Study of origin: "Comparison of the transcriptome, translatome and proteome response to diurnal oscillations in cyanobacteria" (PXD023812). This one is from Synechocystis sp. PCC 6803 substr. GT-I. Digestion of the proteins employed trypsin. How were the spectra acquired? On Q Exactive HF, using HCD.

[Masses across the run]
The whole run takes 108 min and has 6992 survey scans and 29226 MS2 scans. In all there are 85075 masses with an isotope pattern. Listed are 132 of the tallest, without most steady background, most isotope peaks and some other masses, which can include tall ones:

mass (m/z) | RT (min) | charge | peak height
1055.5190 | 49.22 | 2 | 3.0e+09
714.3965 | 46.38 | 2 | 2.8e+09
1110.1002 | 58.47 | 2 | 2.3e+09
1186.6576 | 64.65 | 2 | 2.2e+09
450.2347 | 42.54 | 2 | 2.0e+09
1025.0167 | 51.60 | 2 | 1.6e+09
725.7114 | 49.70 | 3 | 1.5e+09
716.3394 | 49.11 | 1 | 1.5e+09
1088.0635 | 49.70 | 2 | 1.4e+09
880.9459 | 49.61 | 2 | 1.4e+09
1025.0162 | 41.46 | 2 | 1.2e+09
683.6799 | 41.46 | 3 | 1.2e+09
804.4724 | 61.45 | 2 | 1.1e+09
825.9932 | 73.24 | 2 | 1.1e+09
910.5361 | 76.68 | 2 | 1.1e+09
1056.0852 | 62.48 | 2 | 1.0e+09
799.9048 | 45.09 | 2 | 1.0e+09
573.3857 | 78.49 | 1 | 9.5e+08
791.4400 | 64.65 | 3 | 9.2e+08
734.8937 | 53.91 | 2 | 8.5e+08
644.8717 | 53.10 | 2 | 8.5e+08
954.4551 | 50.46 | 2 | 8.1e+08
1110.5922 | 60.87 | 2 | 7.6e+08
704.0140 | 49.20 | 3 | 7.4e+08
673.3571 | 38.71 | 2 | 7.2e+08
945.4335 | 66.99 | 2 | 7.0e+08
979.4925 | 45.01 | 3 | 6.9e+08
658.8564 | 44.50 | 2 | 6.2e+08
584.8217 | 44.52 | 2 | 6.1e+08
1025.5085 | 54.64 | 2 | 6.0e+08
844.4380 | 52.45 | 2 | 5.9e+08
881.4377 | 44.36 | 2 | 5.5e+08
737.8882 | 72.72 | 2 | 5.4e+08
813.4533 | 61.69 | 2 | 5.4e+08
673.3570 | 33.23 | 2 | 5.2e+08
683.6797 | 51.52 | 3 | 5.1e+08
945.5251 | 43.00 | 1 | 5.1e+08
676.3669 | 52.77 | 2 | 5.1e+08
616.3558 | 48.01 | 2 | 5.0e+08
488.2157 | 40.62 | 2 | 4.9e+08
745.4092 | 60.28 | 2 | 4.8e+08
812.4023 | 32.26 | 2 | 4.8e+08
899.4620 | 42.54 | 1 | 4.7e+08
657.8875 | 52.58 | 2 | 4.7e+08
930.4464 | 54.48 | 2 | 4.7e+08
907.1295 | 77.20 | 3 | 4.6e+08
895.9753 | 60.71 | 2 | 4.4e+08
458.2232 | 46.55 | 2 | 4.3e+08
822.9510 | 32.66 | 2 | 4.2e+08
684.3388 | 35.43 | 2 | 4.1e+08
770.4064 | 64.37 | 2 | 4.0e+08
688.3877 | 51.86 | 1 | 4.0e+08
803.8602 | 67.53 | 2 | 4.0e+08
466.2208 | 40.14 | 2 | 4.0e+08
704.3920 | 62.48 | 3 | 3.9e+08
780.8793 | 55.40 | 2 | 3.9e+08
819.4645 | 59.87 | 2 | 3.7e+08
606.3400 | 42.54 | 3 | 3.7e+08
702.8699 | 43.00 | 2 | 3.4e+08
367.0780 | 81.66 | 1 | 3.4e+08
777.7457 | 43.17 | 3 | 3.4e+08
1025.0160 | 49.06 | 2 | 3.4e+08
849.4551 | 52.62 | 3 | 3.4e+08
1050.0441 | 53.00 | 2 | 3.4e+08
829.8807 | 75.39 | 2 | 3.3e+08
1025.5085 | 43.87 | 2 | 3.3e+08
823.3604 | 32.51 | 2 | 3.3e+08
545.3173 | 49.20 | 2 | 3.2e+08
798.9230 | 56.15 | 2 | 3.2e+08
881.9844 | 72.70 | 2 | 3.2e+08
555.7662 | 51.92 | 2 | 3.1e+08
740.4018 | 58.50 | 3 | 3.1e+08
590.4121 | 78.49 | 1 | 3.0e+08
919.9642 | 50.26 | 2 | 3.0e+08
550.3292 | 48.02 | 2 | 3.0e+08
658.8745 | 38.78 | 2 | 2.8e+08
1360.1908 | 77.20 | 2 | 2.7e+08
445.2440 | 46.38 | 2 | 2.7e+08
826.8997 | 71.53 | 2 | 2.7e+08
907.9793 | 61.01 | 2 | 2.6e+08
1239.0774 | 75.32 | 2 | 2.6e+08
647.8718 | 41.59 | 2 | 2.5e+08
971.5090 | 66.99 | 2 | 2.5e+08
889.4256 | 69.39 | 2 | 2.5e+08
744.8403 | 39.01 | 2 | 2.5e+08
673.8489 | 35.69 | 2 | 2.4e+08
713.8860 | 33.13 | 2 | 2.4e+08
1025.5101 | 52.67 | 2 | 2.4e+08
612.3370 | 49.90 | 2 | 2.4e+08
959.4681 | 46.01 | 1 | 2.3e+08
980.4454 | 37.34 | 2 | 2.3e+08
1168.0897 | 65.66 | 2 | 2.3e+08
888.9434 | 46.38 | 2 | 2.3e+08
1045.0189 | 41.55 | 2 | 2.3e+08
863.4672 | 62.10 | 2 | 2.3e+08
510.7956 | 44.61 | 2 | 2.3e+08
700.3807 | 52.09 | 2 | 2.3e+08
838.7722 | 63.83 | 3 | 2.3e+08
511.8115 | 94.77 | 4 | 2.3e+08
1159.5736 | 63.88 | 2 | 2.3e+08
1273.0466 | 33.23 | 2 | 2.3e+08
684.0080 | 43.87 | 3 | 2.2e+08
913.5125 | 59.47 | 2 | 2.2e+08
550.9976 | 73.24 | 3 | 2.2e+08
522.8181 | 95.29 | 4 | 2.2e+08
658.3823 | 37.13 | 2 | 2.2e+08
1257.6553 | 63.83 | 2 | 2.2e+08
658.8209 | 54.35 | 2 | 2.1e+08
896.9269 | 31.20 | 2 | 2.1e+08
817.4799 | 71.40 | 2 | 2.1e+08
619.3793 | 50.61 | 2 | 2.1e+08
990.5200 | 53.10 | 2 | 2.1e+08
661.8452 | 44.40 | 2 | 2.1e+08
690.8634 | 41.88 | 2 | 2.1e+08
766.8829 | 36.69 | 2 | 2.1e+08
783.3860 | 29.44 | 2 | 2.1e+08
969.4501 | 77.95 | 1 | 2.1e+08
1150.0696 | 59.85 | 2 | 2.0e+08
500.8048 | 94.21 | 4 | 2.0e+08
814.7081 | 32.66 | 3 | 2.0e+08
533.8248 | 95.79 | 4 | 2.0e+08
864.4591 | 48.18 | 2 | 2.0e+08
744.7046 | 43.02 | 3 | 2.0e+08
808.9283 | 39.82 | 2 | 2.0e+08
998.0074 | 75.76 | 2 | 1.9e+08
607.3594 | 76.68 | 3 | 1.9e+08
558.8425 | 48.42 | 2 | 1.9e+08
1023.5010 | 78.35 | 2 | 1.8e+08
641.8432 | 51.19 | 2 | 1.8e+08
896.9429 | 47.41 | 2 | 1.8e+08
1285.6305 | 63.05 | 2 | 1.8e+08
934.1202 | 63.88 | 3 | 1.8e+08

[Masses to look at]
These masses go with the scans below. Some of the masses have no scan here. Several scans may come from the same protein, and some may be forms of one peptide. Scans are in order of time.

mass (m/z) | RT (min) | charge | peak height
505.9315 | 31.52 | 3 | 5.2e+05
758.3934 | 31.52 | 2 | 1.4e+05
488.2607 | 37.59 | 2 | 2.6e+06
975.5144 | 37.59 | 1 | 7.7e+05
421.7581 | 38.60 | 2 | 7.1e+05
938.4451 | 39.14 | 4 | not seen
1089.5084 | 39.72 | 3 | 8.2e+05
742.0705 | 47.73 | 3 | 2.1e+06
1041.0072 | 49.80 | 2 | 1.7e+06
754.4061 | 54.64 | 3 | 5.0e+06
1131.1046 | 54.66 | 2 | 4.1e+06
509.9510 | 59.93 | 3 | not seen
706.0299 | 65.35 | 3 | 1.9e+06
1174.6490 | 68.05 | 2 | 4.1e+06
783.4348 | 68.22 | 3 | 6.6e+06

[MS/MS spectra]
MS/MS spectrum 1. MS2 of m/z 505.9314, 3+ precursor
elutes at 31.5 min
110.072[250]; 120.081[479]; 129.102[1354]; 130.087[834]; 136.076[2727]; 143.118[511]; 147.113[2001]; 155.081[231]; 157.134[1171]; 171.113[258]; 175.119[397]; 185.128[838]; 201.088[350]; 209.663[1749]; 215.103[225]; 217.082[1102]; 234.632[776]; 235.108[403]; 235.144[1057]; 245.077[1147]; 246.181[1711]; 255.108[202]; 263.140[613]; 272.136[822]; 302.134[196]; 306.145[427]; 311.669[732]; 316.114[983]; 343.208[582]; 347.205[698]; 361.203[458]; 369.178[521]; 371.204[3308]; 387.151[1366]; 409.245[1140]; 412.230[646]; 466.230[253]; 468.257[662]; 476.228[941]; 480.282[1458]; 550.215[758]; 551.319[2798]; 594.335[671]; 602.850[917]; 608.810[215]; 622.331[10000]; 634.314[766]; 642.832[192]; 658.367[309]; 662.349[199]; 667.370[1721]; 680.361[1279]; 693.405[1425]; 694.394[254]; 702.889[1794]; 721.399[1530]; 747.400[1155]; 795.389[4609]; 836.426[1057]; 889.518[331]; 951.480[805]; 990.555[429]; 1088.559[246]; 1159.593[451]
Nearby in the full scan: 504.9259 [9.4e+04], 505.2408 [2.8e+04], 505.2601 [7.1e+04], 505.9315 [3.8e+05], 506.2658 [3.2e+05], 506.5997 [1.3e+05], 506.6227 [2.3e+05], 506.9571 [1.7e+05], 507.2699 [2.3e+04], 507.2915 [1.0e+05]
Annotation:
y1-H2O 129.10
y1-NH3 130.09
imm(Y) 136.08
y1 147.11
int. PG 155.08
int. EA 201.09
int. VD 215.10
int. DE-CO 217.08
b4²⁺ 234.63
int. AY 235.11
int. YV-CO 235.14
int. DE 245.08
y2 246.18
b2-NH3 255.11
int. YV 263.14
b2 272.14
int. AAY 306.15
b6²⁺ 311.67
int. DEA 316.11
a3 343.21
b7²⁺ 361.20
int. PGVD 369.18
b3 371.20
int. DEAA 387.15
y3 409.25
int. PPGVD 466.23
b4 468.26
y4 480.28
y5 551.32
a6 594.34
b6 622.33
y6-H2O 662.35
y6 680.36
a7 693.41
b7 721.40
y7 795.39
b8 836.43
y9 951.48
First choice: DRVPPGVDEAAYVK
Conf.: 0.99
Could also be: none
Protein: Aconitate hydratase B (acnB, P74582)

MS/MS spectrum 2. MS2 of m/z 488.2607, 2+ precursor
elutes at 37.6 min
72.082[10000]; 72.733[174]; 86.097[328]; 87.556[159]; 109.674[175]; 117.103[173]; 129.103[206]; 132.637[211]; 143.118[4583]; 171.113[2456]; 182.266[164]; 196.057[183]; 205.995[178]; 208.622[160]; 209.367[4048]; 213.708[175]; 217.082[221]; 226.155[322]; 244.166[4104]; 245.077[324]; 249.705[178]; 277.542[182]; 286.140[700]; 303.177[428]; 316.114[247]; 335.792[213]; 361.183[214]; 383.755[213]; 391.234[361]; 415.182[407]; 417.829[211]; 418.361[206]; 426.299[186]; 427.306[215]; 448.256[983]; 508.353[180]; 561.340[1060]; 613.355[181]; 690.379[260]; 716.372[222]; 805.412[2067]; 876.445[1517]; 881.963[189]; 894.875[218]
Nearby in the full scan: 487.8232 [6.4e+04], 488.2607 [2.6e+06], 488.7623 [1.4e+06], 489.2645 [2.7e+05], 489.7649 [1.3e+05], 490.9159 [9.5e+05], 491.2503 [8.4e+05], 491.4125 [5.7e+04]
Annotation:
imm(V) 72.08
imm(L/I) 86.10
y1-H2O 129.10
a2 143.12
b2 171.11
int. DE-CO 217.08
y2-H2O 226.16
y2 244.17
int. DE 245.08
b3 286.14
int. ADE 316.11
y3 391.23
b4 415.18
y4 448.26
y5 561.34
y6 690.38
y7 805.41
y8 876.45
First choice: VADELGFPK
Conf.: 0.99
Could also be: none
Protein: Light-dependent protochlorophyllide reductase (por, Q59987)

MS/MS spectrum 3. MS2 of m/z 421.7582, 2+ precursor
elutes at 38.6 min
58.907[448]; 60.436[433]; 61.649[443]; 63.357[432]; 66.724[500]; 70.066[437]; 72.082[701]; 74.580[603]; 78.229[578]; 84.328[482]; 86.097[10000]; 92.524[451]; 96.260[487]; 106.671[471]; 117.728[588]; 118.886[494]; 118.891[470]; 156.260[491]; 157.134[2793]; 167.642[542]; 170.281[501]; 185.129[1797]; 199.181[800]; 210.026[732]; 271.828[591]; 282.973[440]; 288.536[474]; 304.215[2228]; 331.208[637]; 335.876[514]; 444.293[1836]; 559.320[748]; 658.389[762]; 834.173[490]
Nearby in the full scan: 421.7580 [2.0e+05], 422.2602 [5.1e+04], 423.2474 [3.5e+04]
Annotation:
imm(V) 72.08
imm(L/I) 86.10
a2 157.13
b2 185.13
y3 331.21
y4 444.29
y5 559.32
y6 658.39
First choice: LAVDLGVR
Conf.: 0.99
Could also be: none
Protein: prolycopene isomerase (sll0033, Q55455)

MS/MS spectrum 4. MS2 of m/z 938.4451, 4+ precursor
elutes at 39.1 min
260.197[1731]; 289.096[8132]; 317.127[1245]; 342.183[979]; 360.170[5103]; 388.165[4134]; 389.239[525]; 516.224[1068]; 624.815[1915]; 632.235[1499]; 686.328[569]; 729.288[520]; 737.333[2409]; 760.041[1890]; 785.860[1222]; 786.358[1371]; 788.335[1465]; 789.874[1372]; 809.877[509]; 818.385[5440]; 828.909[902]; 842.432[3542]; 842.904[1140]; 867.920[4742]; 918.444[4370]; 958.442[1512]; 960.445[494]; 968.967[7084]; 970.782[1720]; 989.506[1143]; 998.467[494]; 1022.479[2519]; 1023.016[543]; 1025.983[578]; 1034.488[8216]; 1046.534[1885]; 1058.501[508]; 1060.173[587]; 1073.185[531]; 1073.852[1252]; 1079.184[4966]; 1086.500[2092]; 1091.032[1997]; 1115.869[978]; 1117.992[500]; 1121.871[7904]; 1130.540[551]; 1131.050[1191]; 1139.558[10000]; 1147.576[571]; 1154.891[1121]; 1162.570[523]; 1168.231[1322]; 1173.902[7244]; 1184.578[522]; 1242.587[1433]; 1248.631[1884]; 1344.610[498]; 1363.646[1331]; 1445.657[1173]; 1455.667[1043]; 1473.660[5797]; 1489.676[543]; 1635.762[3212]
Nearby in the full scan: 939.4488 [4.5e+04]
Annotation:
y2 260.20
b3 289.10
int. C[Carbamidomethyl]GV 317.13
int. PIM 342.18
a4 360.17
b4 388.17
y3 389.24
b5 516.22
y11²⁺ 624.82
int. PGTSC[Carbamidomethyl]E 632.24
b7 686.33
b14²⁺ 737.33
y21³⁺ 760.04
b15²⁺ 785.86
b15²⁺ 13C 786.36
y14²⁺ 789.87
y15-NH3²⁺ 809.88
y15²⁺ 818.39
b8 842.43
y16²⁺ 867.92
y17²⁺ 918.44
b18²⁺ 958.44
y18-NH3²⁺ 960.45
y18²⁺ 968.97
y8 989.51
y28³⁺ 1022.48
y19-NH3²⁺ 1025.98
y19²⁺ 1034.49
y9 1046.53
b20²⁺ 1058.50
y29³⁺ 1060.17
y30³⁺ 1079.18
y20²⁺ 1091.03
y31³⁺ 1121.87
b22²⁺ 1130.54
y21-NH3²⁺ 1131.05
y21²⁺ 1139.56
y10 1147.58
y32³⁺ 1154.89
y33³⁺ 1173.90
b12 1184.58
y11 1248.63
b13 1344.61
y12 1363.65
a14 1445.66
b14 1473.66
y15 1635.76
First choice: AC[Carbamidomethyl]GVQGIRPGTSC[Carbamidomethyl]EPIMTTVGSQDTTGPMTRDELK
Conf.: 0.99
Could also be: none
Protein: Aconitate hydratase B (acnB, P74582)

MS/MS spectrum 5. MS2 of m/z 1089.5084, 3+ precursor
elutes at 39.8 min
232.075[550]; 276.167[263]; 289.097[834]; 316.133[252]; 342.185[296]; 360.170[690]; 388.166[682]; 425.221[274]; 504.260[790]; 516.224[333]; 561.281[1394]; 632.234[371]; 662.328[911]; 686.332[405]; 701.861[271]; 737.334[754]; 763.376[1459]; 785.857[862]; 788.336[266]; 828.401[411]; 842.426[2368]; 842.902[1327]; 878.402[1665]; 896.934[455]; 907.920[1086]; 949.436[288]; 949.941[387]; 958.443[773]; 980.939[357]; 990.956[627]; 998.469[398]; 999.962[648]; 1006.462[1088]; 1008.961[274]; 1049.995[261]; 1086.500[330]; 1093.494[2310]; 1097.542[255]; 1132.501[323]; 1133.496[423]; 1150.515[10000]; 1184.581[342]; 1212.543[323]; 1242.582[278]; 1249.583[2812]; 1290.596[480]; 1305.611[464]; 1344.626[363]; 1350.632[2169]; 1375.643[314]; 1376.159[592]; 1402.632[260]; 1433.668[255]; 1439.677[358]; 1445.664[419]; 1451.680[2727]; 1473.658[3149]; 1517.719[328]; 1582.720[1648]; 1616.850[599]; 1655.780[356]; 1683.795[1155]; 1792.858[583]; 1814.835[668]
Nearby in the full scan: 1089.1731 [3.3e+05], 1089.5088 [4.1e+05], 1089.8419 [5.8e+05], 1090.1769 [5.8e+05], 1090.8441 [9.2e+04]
Annotation:
b2 232.08
y2 276.17
b3 289.10
int. PIM 342.19
a4 360.17
b4 388.17
y4 504.26
b5 516.22
y5 561.28
int. PGTSC[Carbamidomethyl]E 632.23
y6 662.33
b7 686.33
b14²⁺ 737.33
y7 763.38
b15²⁺ 785.86
b8 842.43
y8 878.40
y17²⁺ 896.93
b17²⁺ 907.92
b18-H2O²⁺ 949.44
b18-H2O²⁺ 13C 949.94
b18²⁺ 958.44
b19-H2O²⁺ 999.96
y9 1006.46
b19²⁺ 1008.96
b20-NH3²⁺ 1050.00
y10 1093.49
b11 1097.54
y11-H2O 1132.50
y11-NH3 1133.50
y11 1150.52
b12 1184.58
y23²⁺ 1212.54
y12 1249.58
y24²⁺ 1290.60
b13 1344.63
y13 1350.63
y26²⁺ 1375.64
y14-H2O 1433.67
y27²⁺ 1439.68
a14 1445.66
y14 1451.68
b14 1473.66
y29²⁺ 1517.72
y15 1582.72
b16 1683.80
y17 1792.86
b17 1814.84
First choice: AC[Carbamidomethyl]GVQGIRPGTSC[Carbamidomethyl]EPIMTTVGSQDTTGPMTR at M+1
Conf.: 0.99
Could also be: none
Protein: Aconitate hydratase B (acnB, P74582)

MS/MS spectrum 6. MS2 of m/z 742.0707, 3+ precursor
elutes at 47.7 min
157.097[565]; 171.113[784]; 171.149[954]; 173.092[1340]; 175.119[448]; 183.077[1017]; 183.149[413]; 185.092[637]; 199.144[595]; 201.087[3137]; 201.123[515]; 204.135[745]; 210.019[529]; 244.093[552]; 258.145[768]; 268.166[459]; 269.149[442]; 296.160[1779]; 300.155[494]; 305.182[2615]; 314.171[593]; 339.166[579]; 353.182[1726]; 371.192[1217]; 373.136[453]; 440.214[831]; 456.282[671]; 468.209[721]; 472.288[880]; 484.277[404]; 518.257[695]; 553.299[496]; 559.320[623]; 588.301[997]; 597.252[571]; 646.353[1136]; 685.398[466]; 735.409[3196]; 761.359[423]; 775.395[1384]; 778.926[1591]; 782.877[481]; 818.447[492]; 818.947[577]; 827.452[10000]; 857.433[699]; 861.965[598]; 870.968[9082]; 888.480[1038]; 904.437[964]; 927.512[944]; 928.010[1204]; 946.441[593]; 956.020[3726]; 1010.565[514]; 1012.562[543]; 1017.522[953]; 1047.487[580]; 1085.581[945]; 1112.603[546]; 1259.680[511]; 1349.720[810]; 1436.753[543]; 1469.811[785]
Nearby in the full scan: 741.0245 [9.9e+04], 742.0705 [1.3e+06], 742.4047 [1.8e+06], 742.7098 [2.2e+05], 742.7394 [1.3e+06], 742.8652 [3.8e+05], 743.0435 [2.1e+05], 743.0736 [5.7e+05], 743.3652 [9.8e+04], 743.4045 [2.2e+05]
Annotation:
int. SP-CO 157.10
int. LG 171.11
a2 173.09
b2-H2O 183.08
int. SP 185.09
b2 201.09
int. LS 201.12
y2 204.14
int. GLS 258.15
b3-H2O 296.16
y3 305.18
b3 314.17
b4-H2O 353.18
b4 371.19
a5 456.28
b5 484.28
b6-H2O 553.30
y6 588.30
y14²⁺ 735.41
y15²⁺ 778.93
y16-H2O²⁺ 818.45
y16-H2O²⁺ 13C 818.95
y16²⁺ 827.45
y9 857.43
y17-H2O²⁺ 861.97
y17²⁺ 870.97
y18²⁺ 927.51
y18²⁺ 13C 928.01
y19²⁺ 956.02
y20²⁺ 1012.56
b11 1112.60
y12 1259.68
y14 1469.81
First choice: EALGLSPSPLFVRPTAPADTGK
Conf.: 0.99
Could also be: none
Protein: Aconitate hydratase B (acnB, P74582)

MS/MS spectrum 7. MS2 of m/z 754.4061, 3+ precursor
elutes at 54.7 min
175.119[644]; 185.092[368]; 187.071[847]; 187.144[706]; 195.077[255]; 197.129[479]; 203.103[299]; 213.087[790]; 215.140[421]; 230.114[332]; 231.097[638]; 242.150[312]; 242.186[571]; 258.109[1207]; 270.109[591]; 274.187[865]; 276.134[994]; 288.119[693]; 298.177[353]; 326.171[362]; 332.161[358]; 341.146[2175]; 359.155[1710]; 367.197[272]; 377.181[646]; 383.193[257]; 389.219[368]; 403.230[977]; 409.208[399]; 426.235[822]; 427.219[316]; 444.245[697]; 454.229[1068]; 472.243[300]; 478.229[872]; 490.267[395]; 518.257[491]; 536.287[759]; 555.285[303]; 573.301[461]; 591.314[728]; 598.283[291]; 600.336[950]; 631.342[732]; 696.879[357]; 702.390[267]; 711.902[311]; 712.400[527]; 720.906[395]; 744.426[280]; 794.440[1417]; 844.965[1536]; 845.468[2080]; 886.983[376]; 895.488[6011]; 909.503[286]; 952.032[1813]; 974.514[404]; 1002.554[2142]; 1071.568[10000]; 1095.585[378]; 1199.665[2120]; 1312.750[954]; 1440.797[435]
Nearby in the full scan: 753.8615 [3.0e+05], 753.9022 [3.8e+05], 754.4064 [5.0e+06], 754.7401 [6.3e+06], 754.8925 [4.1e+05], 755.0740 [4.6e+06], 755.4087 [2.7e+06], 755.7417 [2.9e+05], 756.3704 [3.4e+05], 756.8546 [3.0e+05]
Annotation:
y1 175.12
int. TT-H2O 185.09
int. GE 187.07
int. TI-CO 187.14
int. TI-H2O 197.13
int. TT 203.10
int. ET-H2O 213.09
int. TI 215.14
a3 230.11
int. ET 231.10
int. QL 242.15
int. LK 242.19
b3 258.11
int. GET-H2O 270.11
y2 274.19
int. FQ 276.13
int. GET 288.12
b4-H2O 341.15
b4 359.16
int. TFQ 377.18
int. FQL 389.22
y3 403.23
a5 444.25
b5-H2O 454.23
b5 472.24
int. TTFQ 478.23
int. TFQL 490.27
y4 518.26
y9²⁺ 536.29
y10²⁺ 600.34
y5 631.34
y12-H2O²⁺ 711.90
y12-NH3²⁺ 712.40
y12²⁺ 720.91
y6 744.43
y13²⁺ 794.44
y14²⁺ 844.97
y7 845.47
y15-NH3²⁺ 886.98
y15²⁺ 895.49
y16²⁺ 952.03
y8 974.51
y17²⁺ 1002.55
y9 1071.57
y19²⁺ 1095.59
y10 1199.67
y11 1312.75
y12 1440.80
First choice: AGETITTFQLKPETILDEVR
Conf.: 0.99
Could also be: none
Protein: Aconitate hydratase B (acnB, P74582)

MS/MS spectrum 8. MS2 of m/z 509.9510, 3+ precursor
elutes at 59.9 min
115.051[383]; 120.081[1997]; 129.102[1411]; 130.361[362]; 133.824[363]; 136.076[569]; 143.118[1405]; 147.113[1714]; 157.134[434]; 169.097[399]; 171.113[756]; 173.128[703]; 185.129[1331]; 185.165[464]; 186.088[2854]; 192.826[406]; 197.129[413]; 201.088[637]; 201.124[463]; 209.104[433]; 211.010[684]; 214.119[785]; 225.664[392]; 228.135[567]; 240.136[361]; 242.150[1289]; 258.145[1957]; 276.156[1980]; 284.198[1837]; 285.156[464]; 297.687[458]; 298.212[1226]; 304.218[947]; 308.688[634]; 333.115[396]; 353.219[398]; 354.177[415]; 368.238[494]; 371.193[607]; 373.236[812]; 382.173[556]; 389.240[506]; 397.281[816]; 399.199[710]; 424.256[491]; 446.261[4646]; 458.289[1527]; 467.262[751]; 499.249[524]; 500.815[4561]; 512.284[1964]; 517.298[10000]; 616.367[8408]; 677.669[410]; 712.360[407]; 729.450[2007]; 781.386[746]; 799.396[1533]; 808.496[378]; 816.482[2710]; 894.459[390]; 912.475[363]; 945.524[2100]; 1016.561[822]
Annotation:
b2 115.05
y1-H2O 129.10
int. VA-CO 143.12
y1 147.11
int. IA-CO 157.13
int. VA 171.11
int. SL-CO 173.13
int. IA 185.13
int. GQ 186.09
int. AE 201.09
int. SL 201.12
b3 214.12
int. VAG 228.14
int. QI 242.15
y2-H2O 258.15
y2 276.16
int. LVA 284.20
int. VGQ 285.16
y6²⁺ 308.69
int. AGLE 371.19
b5-NH3 382.17
y3 389.24
b5 399.20
y4 446.26
b6 512.28
y5 517.30
y6 616.37
b8 712.36
y7 729.45
b9-H2O 781.39
b9 799.40
y8 816.48
b10-H2O 894.46
b10 912.48
y9 945.52
y10 1016.56
First choice: GGVGQIAESLVAGLEK
Conf.: 0.99
Could also be: none
Protein: prolycopene isomerase (sll0033, Q55455)

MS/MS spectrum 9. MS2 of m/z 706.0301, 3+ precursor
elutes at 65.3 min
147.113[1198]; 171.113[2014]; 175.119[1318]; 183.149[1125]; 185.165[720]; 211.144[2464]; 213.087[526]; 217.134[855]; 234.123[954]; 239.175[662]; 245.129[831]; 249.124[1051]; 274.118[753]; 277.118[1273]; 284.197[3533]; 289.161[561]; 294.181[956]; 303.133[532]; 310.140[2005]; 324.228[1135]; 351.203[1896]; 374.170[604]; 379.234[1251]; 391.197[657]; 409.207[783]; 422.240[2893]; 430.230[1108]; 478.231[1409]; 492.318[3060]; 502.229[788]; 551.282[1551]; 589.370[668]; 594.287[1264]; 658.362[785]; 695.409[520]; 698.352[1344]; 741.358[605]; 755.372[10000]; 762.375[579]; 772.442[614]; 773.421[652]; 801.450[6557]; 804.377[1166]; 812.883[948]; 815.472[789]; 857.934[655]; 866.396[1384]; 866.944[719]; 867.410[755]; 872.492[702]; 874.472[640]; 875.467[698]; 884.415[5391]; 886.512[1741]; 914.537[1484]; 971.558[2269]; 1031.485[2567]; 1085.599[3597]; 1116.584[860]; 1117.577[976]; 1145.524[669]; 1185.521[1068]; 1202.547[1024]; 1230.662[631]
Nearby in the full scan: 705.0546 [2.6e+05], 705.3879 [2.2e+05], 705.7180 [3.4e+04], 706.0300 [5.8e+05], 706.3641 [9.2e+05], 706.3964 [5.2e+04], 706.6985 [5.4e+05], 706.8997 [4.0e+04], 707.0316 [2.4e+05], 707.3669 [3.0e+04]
Annotation:
y1 147.11
int. LG 171.11
a2 183.15
b2 211.14
int. PD 213.09
int. FE-CO 249.12
int. FE 277.12
y2 294.18
int. PPD 310.14
b3 324.23
y3 351.20
int. PIPA 379.23
y4 422.24
int. PAPPD 478.23
b5 492.32
y5 551.28
b6 589.37
int. PPDLGN 594.29
y6 698.35
y7 755.37
b8 801.45
y15-NH3²⁺ 804.38
y15²⁺ 812.88
y8-H2O 866.40
y8 884.42
b9 914.54
b10 971.56
y9 1031.49
b11 1085.60
y10 1145.52
y11-NH3 1185.52
y11 1202.55
First choice: IPIPAPPDLGNFEGFEAGFK
Conf.: 0.99
Could also be: none
Protein: Light-dependent protochlorophyllide reductase (por, Q59987)

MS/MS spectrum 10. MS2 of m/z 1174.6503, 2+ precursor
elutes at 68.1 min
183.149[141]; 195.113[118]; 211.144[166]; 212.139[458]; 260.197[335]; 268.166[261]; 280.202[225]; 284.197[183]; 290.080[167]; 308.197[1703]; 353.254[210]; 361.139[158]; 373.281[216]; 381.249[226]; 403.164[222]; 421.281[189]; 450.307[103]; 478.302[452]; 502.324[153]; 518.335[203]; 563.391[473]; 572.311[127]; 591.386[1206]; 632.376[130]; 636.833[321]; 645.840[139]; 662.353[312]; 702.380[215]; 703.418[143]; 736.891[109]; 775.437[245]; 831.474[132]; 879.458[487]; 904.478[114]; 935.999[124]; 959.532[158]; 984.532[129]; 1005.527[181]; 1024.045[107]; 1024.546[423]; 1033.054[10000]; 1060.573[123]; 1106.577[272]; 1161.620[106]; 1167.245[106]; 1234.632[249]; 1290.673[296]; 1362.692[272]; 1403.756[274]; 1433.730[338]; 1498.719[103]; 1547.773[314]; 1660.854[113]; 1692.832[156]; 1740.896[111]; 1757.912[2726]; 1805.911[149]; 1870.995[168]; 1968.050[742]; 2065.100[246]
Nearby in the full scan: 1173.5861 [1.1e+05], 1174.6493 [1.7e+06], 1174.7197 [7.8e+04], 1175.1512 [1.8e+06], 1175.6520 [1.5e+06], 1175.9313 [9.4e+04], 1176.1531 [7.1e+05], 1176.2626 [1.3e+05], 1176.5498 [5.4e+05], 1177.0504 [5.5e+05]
Annotation:
int. IP-CO 183.15
int. PP 195.11
int. IP 211.14
y2 260.20
int. GIP 268.17
b3 284.20
int. C[Carbamidomethyl]E 290.08
int. IPP 308.20
a4 353.25
y3 373.28
b4 381.25
int. ELC[Carbamidomethyl] 403.16
int. IPPL 421.28
a5 450.31
b5 478.30
y4 502.32
int. PPLPL 518.34
a6 563.39
b6 591.39
int. PPLPLN 632.38
y5 662.35
y6 775.44
y15²⁺ 879.46
y7 904.48
y16²⁺ 936.00
y17²⁺ 984.53
y8 1005.53
y18-H2O²⁺ 1024.05
y18-NH3²⁺ 1024.55
y18²⁺ 1033.05
y9 1106.58
y10 1234.63
y11 1362.69
y12 1433.73
y13 1547.77
y14 1660.85
y15-NH3 1740.90
y15 1757.91
y16 1871.00
y17 1968.05
y18 2065.10
First choice: LGIPPLPLNAQQTTELC[Carbamidomethyl]ELLK
Conf.: 0.99
Could also be: none
Protein: Aconitate hydratase B (acnB, P74582)

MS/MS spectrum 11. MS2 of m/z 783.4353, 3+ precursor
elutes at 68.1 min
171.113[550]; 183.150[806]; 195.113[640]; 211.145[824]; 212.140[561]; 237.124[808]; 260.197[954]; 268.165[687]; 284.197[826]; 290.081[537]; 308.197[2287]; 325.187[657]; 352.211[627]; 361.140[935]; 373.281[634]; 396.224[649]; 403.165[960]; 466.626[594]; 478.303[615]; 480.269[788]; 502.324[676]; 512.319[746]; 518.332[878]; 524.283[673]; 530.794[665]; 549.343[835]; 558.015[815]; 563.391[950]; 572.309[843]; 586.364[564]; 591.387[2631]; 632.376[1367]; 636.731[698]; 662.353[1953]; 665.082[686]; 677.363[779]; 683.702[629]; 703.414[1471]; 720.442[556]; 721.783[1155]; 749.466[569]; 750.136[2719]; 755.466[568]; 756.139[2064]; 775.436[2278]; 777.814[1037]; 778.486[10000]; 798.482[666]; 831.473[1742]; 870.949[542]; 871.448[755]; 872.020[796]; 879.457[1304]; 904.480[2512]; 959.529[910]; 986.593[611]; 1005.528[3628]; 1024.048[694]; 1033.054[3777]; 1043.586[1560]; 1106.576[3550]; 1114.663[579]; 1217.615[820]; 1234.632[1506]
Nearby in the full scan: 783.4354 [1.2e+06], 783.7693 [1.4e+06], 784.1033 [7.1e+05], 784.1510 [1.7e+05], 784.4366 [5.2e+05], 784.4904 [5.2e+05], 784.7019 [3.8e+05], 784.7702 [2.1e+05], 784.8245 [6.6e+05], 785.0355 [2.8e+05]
The same neutral mass as scan 10, in a different charge state and at about the same time. Shared peaks include scan 10's y5, y6, y7, y8, y9, y10, y15²⁺ and y18²⁺.
Annotation:
b2 171.11
y2 260.20
int. GIP 268.17
b3 284.20
int. IPP 308.20
int. PLN 325.19
y3 373.28
int. PLNA 396.22
int. ELC[Carbamidomethyl] 403.17
b5 478.30
y4 502.32
int. PPLPL 518.33
int. PLNAQ 524.28
a6 563.39
b6 591.39
int. PPLPLN 632.38
y5 662.35
y6 775.44
y15-NH3²⁺ 870.95
y15-NH3²⁺ 13C 871.45
y15²⁺ 879.46
y7 904.48
y8 1005.53
y18-H2O²⁺ 1024.05
y18²⁺ 1033.05
y9 1106.58
b11 1114.66
y10-NH3 1217.62
y10 1234.63
First choice: LGIPPLPLNAQQTTELC[Carbamidomethyl]ELLK
Conf.: 0.99
Could also be: none
Protein: Aconitate hydratase B (acnB, P74582)

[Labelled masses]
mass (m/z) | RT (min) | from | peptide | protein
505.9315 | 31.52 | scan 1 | DRVPPGVDEAAYVK | acnB
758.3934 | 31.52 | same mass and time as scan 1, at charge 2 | DRVPPGVDEAAYVK | acnB
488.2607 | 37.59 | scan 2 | VADELGFPK | por
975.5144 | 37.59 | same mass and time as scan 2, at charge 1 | VADELGFPK | por
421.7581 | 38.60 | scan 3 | LAVDLGVR | prolycopene isomerase (Q55455)
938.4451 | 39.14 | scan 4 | AC[Carbamidomethyl]GVQGIRPGTSC[Carbamidomethyl]EPIMTTVGSQDTTGPMTRDELK | acnB
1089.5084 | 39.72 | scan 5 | AC[Carbamidomethyl]GVQGIRPGTSC[Carbamidomethyl]EPIMTTVGSQDTTGPMTR at M+1 | acnB
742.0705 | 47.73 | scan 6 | EALGLSPSPLFVRPTAPADTGK | acnB
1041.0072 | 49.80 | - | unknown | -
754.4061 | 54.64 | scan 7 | AGETITTFQLKPETILDEVR | acnB
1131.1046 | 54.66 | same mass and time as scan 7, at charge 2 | AGETITTFQLKPETILDEVR | acnB
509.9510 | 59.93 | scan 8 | GGVGQIAESLVAGLEK | prolycopene isomerase (Q55455)
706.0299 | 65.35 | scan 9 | IPIPAPPDLGNFEGFEAGFK | por
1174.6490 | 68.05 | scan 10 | LGIPPLPLNAQQTTELC[Carbamidomethyl]ELLK | acnB
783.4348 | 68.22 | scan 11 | LGIPPLPLNAQQTTELC[Carbamidomethyl]ELLK | acnB

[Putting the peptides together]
- Scans 1, 4, 5, 6, 7, 10 and 11: 6 peptides of Aconitate hydratase B (acnB, P74582). These scans cover residues 15-35, 51-64, 311-330, 349-370 and 382-416 of its 868 residues.
- Scans 2 and 9: 2 peptides of Light-dependent protochlorophyllide reductase (por, Q59987). These scans cover residues 46-54 and 157-176 of its 322 residues.
- Scans 3 and 8: 2 peptides of prolycopene isomerase (sll0033, Q55455). These scans cover residues 232-247 and 494-501 of its 501 residues.